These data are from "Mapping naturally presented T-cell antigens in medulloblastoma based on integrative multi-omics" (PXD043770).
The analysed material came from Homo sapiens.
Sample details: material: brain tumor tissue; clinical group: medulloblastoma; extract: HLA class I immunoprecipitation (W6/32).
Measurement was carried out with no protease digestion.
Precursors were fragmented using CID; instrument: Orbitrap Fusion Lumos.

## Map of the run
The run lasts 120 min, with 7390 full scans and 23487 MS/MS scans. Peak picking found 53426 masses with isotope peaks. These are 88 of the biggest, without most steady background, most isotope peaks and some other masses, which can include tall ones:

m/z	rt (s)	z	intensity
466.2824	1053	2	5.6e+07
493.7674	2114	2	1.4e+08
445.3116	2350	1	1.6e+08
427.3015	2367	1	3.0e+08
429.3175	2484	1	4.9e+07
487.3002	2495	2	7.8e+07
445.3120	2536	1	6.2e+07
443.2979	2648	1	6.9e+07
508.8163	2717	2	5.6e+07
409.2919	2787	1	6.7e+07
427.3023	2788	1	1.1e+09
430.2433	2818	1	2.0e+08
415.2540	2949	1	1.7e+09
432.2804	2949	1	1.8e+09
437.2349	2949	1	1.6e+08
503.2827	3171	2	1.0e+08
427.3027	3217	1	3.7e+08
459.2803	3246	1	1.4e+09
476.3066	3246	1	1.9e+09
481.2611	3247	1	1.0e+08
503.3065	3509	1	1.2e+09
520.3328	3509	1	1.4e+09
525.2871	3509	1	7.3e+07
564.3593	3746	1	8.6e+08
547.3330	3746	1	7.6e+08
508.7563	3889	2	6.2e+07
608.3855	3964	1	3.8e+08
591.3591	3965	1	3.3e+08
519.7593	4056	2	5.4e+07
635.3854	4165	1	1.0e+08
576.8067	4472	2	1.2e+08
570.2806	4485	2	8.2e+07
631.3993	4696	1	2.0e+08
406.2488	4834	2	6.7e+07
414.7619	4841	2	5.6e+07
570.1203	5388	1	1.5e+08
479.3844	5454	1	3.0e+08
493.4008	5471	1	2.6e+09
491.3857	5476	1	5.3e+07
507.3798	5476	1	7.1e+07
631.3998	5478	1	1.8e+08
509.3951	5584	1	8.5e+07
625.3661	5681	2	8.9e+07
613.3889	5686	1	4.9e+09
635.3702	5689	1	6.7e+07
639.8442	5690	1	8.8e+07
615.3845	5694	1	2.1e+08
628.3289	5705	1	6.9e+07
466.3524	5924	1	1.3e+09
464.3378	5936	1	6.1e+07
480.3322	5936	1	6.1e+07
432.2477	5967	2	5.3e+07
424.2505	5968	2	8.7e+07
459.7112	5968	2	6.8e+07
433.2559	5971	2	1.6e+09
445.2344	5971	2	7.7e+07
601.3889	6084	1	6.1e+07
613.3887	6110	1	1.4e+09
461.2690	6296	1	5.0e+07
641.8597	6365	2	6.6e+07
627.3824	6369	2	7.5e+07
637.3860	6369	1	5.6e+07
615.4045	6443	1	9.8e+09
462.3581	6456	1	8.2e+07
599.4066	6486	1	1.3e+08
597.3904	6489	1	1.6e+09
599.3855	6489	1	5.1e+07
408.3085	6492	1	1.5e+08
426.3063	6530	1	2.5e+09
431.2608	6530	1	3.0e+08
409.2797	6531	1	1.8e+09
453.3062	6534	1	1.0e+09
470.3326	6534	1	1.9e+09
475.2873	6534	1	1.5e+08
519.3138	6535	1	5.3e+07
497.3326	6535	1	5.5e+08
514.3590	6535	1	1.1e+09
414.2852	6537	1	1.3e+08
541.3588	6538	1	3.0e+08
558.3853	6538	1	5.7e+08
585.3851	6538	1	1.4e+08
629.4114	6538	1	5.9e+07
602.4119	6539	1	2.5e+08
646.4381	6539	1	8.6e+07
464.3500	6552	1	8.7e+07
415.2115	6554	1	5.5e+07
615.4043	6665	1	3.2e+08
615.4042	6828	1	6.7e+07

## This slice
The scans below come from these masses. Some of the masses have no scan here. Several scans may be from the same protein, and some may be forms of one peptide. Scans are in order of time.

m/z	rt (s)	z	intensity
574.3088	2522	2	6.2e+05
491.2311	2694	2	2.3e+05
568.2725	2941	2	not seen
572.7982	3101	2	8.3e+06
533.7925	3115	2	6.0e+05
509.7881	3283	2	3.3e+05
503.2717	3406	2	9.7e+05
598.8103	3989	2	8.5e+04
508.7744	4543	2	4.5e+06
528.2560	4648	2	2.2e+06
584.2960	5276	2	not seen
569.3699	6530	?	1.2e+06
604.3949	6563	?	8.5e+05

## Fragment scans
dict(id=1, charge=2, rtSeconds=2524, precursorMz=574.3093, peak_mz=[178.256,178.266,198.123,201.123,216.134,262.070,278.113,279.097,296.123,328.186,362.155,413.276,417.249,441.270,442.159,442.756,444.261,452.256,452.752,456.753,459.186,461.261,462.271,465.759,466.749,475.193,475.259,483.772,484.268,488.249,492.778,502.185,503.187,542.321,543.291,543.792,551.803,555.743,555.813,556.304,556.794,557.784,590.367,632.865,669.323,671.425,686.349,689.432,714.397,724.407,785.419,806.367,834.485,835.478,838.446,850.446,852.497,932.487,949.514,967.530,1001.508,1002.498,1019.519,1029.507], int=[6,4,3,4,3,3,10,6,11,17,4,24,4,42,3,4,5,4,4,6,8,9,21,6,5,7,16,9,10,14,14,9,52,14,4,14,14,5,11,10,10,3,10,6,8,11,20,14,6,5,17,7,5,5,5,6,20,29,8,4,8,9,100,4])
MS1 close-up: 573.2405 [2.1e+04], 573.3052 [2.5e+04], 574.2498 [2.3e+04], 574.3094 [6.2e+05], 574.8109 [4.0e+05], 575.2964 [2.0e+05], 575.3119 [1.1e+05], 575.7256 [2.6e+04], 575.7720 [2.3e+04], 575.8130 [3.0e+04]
Ranking:
- KSFVKVYNY: confident, 99%
Protein: Large ribosomal subunit protein eL27 (RPL27, P61353)
Peak identities:
b2-18 198.123
b2 216.134
y2-18 278.113
y2-17 279.097
y2 296.123
y3-17 442.159
b4-18 444.261
y3 459.186
b4 462.271
y7^2 466.749
b8-17^2 475.259
b8^2 483.772
b5 590.367
y5-17 669.323
b6-18 671.425
y5 686.349
b6 689.432
y6 785.419
b7-18 834.485
b7-17 835.478
b7 852.497
y7 932.487
b8-17 949.514
y8-18 1001.508
y8-17 1002.498
y8 1019.519

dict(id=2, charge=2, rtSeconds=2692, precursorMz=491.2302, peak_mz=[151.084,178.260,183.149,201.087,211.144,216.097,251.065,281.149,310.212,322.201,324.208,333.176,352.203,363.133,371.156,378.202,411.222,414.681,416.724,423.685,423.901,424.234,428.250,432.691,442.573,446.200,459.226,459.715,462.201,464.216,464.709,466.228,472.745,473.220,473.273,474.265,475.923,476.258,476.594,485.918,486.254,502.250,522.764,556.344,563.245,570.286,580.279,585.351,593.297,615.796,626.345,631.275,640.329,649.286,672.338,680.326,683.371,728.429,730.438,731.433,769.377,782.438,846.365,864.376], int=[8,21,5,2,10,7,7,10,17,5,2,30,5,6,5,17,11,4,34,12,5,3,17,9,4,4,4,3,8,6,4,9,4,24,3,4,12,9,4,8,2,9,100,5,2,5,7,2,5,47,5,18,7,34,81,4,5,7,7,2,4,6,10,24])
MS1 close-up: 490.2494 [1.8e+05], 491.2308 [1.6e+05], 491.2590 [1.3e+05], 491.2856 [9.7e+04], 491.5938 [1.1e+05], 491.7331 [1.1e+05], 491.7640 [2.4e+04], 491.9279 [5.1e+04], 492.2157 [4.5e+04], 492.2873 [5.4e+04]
Ranking:
- ETASLM[+15.9949]SQV: confident, 99%
Protein: Non-receptor tyrosine-protein kinase TYK2 (TYK2, P29597)
Peak identities:
y3 333.176
b4-18 371.156
y4-18 462.201
b5 502.250
y5 593.297
b6-18 631.275
b6 649.286
y6 680.326
b8-18 846.365
b8 864.376

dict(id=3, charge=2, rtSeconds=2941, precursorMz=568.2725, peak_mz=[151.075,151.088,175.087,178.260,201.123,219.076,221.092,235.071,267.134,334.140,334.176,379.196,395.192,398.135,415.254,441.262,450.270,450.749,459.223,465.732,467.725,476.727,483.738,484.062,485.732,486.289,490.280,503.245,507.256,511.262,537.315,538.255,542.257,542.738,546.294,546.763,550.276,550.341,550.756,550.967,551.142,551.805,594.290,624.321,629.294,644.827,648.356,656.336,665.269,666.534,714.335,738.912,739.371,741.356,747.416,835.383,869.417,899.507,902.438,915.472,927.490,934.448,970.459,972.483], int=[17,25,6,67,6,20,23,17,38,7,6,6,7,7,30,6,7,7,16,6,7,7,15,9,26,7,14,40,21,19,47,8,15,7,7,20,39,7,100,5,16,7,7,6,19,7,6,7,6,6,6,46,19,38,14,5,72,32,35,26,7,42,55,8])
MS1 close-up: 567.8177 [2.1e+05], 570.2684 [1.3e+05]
Ranking:
- KSYQSFQTF: confident, 99%
Protein: General transcription factor 3C polypeptide 1 (GTF3C1, Q12789)
Peak identities:
y2 267.134
b3 379.196
y3 395.192
b8-18^2 476.727
b8^2 485.732
b4 507.256
y4 542.257
b5 594.290
y5 629.294
b6 741.356
b7 869.417
b8 970.459

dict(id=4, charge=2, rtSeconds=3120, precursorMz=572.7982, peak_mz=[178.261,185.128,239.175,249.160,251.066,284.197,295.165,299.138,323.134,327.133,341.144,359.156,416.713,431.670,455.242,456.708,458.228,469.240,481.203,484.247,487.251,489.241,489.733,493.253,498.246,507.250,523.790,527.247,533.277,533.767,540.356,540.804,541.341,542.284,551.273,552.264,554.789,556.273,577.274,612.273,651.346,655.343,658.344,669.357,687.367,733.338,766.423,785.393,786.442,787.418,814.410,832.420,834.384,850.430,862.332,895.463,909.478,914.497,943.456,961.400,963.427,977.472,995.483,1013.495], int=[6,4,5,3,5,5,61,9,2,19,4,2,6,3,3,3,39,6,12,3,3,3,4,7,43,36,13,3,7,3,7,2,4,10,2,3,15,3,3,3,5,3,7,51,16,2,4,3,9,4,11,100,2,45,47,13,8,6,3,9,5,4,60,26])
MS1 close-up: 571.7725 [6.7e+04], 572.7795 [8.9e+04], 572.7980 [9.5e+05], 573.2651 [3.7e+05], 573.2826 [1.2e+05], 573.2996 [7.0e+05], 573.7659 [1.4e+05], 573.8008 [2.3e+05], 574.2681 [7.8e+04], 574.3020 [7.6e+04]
Ranking:
- ETQKSIYYI: confident, 99%
Protein: Heat shock protein HSP 90-beta (HSP90AB1, P08238)
Peak identities:
y2 295.165
int YY-28 299.138
int YY 327.133
b3-18 341.144
b3 359.156
b7-18^2 416.713
y3 458.228
b4-18 469.240
b4 487.251
b8-18^2 498.246
b8^2 507.250
int SIYY 527.247
b5-18 556.273
y5 658.344
b6-18 669.357
b6 687.367
y6 786.442
b7-18 832.420
b7 850.430
y7 914.497
b8-18 995.483
b8 1013.495

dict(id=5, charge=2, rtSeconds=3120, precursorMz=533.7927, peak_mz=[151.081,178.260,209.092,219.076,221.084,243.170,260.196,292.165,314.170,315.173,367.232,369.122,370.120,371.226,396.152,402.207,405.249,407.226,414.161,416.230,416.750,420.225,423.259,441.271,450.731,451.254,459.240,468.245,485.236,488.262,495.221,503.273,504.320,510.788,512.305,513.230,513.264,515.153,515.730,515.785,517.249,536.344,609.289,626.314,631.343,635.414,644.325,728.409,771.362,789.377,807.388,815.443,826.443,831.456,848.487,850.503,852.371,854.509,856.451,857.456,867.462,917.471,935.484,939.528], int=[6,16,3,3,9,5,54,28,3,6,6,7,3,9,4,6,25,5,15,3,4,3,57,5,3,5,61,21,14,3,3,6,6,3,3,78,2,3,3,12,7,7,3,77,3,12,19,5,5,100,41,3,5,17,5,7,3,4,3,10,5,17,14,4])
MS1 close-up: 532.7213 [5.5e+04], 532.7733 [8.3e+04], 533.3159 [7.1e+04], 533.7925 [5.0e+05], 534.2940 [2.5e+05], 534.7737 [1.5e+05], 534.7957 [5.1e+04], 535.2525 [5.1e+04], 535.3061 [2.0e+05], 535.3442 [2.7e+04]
Ranking:
- ESSQVLYKL: confident, 99%
Protein: tRNA (32-2'-O)-methyltransferase regulator THADA (THADA, Q6YHU6)
Peak identities:
y2-17 243.170
y2 260.196
int YK 292.165
y3-18 405.249
b4-18 414.161
y7-18^2 416.750
y3 423.259
b8-18^2 459.240
b8^2 468.245
int VLYK 504.320
b5-18 513.230
y4 536.344
b6-18 626.314
y5 635.414
b6 644.325
b7-18 789.377
b7 807.388
y7 850.503
b8-18 917.471
b8 935.484

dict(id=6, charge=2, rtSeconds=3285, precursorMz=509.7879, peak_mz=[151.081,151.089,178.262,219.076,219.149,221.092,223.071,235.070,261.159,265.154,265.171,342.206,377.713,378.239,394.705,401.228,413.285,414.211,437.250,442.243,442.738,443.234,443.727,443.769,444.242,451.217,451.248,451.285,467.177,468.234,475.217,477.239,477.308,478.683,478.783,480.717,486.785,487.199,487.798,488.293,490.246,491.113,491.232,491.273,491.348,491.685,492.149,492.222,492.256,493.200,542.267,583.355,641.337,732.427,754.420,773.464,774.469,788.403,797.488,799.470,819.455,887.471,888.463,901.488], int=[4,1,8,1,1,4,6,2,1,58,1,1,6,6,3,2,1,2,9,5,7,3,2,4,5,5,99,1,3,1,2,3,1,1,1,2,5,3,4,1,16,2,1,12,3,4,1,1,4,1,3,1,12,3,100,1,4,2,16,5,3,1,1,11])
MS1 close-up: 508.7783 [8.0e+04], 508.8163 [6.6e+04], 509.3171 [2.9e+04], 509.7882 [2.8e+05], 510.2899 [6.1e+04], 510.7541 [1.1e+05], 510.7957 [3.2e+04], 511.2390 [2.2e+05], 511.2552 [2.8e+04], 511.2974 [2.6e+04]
Ranking:
- GRAEQVIFV: confident, 99%
Protein: Nectin-2 (NECTIN2, Q92692)
Peak identities:
int IF 261.159
y2 265.154
b7^2 377.713
y3 378.239
b4 414.211
b8-18^2 442.243
b8-17^2 442.738
b8^2 451.248
y4 477.308
b5 542.267
b6 641.337
b7 754.420
b8 901.488

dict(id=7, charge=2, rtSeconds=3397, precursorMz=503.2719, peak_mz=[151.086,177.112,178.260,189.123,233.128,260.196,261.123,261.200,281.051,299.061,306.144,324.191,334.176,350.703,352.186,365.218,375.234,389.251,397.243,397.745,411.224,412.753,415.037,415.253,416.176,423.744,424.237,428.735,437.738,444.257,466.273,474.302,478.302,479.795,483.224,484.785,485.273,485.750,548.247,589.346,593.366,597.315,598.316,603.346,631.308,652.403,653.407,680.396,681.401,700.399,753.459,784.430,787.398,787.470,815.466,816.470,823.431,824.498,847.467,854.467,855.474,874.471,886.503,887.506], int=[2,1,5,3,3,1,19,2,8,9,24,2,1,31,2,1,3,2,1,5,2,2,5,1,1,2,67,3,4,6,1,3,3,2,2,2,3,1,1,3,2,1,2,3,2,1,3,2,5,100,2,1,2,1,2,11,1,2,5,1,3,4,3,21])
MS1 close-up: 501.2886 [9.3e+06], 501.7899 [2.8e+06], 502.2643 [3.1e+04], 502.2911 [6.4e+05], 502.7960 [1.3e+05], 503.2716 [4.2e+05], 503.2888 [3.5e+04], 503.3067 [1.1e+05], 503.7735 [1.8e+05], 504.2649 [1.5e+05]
Ranking:
- SAFPEVRSL: confident, 99%
Protein: tRNA (32-2'-O)-methyltransferase regulator THADA (THADA, Q6YHU6)
Peak identities:
b3 306.144
y6^2 350.703
y3 375.234
y7^2 424.237
y4 474.302
y5 603.346
b6 631.308
y6 700.399
y7 847.467

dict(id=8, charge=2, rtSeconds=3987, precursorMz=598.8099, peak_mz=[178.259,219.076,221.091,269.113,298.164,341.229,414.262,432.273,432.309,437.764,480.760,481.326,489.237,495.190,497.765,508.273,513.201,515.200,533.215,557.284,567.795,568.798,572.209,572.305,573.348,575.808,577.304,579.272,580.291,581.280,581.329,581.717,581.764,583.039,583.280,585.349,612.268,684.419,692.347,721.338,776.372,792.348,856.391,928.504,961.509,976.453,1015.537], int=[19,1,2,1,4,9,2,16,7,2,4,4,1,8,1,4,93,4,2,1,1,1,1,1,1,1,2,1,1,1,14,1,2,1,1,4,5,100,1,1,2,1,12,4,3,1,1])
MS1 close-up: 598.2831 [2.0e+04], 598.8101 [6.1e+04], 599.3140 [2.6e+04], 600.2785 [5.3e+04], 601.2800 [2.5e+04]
Ranking:
- RALPFVPM[+15.9949]SY: confident, 99%
Protein: General transcription factor 3C polypeptide 1 (GTF3C1, Q12789)
Peak identities:
y2 269.113
b3 341.229
y4-18 495.190
b9^2 508.273
y4 513.201
b5 585.349
y5 612.268
b6 684.419
y7 856.391
b8 928.504
b9 1015.537

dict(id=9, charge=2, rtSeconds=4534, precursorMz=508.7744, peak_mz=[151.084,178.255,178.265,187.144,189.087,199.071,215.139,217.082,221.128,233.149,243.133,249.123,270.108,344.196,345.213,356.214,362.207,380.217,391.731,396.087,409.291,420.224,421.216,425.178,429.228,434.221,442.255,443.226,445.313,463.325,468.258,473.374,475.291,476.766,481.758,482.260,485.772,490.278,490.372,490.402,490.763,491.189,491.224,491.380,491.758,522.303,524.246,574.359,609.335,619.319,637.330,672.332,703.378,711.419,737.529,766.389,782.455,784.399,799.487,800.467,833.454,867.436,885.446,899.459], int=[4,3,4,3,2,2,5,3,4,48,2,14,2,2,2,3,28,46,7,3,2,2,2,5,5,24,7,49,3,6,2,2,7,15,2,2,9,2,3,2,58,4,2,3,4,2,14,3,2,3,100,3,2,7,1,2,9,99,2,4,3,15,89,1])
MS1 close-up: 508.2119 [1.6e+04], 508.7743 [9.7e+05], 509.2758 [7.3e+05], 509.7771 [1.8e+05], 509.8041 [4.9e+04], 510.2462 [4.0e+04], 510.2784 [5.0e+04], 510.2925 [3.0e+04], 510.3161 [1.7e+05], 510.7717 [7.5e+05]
Ranking:
- DTAHVLFTL: confident, 99%
Protein: tRNA (32-2'-O)-methyltransferase regulator THADA (THADA, Q6YHU6)
Peak identities:
a2 189.087
b2-18 199.071
y2-18 215.139
b2 217.082
int FT-28 221.128
y2 233.149
int FT 249.123
b3-18 270.108
y6-18^2 356.214
y3-18 362.207
y3 380.217
y7-18^2 391.731
b4 425.178
b8-18^2 434.221
y8-18^2 442.255
b8^2 443.226
y4-18 475.291
b5 524.246
y5-18 574.359
a6 609.335
b6-18 619.319
b6 637.330
y6-18 711.419
b7-18 766.389
y7-18 782.455
b7 784.399
y7 800.467
b8-18 867.436
b8 885.446

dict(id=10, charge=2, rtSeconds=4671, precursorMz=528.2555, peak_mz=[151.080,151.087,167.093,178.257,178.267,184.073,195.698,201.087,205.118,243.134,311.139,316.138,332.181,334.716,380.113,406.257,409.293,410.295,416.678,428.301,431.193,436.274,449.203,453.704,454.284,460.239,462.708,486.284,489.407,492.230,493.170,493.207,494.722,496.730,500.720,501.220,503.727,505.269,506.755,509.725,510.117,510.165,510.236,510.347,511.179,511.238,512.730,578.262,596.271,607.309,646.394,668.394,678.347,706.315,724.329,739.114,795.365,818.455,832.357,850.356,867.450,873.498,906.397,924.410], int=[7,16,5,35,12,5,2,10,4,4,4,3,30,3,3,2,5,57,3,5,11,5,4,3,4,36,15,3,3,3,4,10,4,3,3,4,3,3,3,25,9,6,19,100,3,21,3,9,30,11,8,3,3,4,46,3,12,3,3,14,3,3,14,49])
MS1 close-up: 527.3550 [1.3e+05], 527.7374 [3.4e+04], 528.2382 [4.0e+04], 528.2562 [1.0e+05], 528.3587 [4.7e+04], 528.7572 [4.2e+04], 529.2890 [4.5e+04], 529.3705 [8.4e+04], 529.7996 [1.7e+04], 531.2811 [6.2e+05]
Ranking:
- ETFAFQAEI: confident, 99%
Protein: Heat shock protein HSP 90-beta (HSP90AB1, P08238) (or a close relative)
Peak identities:
y2-18 243.134
y3 332.181
b4-18 431.193
b4 449.203
y4 460.239
b5-18 578.262
b5 596.271
y5 607.309
y6 678.347
b6-18 706.315
b6 724.329
b7 795.365
b8-18 906.397
b8 924.410

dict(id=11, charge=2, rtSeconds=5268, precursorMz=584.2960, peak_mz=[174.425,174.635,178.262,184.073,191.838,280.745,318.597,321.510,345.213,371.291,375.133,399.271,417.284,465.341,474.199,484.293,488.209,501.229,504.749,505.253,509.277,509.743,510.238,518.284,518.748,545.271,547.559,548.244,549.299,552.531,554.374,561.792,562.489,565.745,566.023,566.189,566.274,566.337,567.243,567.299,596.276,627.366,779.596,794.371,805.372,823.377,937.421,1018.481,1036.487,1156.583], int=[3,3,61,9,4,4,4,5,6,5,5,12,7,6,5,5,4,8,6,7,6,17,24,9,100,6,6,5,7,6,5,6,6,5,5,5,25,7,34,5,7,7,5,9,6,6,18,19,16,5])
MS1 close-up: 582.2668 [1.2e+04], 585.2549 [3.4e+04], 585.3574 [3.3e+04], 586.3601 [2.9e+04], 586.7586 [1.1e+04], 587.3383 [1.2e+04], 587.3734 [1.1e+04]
Ranking: no reliable match

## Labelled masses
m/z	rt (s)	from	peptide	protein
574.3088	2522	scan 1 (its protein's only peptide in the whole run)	KSFVKVYNY	RPL27 (rests on one peptide)
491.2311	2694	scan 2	ETASLM[+15.9949]SQV	TYK2
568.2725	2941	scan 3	KSYQSFQTF	GTF3C1
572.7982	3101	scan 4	ETQKSIYYI	HSP90AB1
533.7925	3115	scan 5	ESSQVLYKL	THADA
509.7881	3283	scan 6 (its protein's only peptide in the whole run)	GRAEQVIFV	NECTIN2 (rests on one peptide)
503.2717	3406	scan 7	SAFPEVRSL	THADA
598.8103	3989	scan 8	RALPFVPM[+15.9949]SY	GTF3C1
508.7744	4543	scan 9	DTAHVLFTL	THADA
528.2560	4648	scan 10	ETFAFQAEI	HSP90AB1 (or a close relative)
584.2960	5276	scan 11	no label	-
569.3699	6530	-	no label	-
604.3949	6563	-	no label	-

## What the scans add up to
- Scans 3 and 8: 2 peptides of General transcription factor 3C polypeptide 1 (GTF3C1, Q12789). These scans cover residues 1445-1453 and 1492-1501 of its 2109 residues.
- Scans 4 and 10: 2 peptides of Heat shock protein HSP 90-beta (HSP90AB1, P08238). These scans cover residues 13-21 and 478-486 of its 724 residues. 1 of the peptides could also come from a close relative.
- Scans 5, 7 and 9: 3 peptides of tRNA (32-2'-O)-methyltransferase regulator THADA (THADA, Q6YHU6). These scans cover residues 335-343, 695-703 and 1551-1559 of its 1953 residues.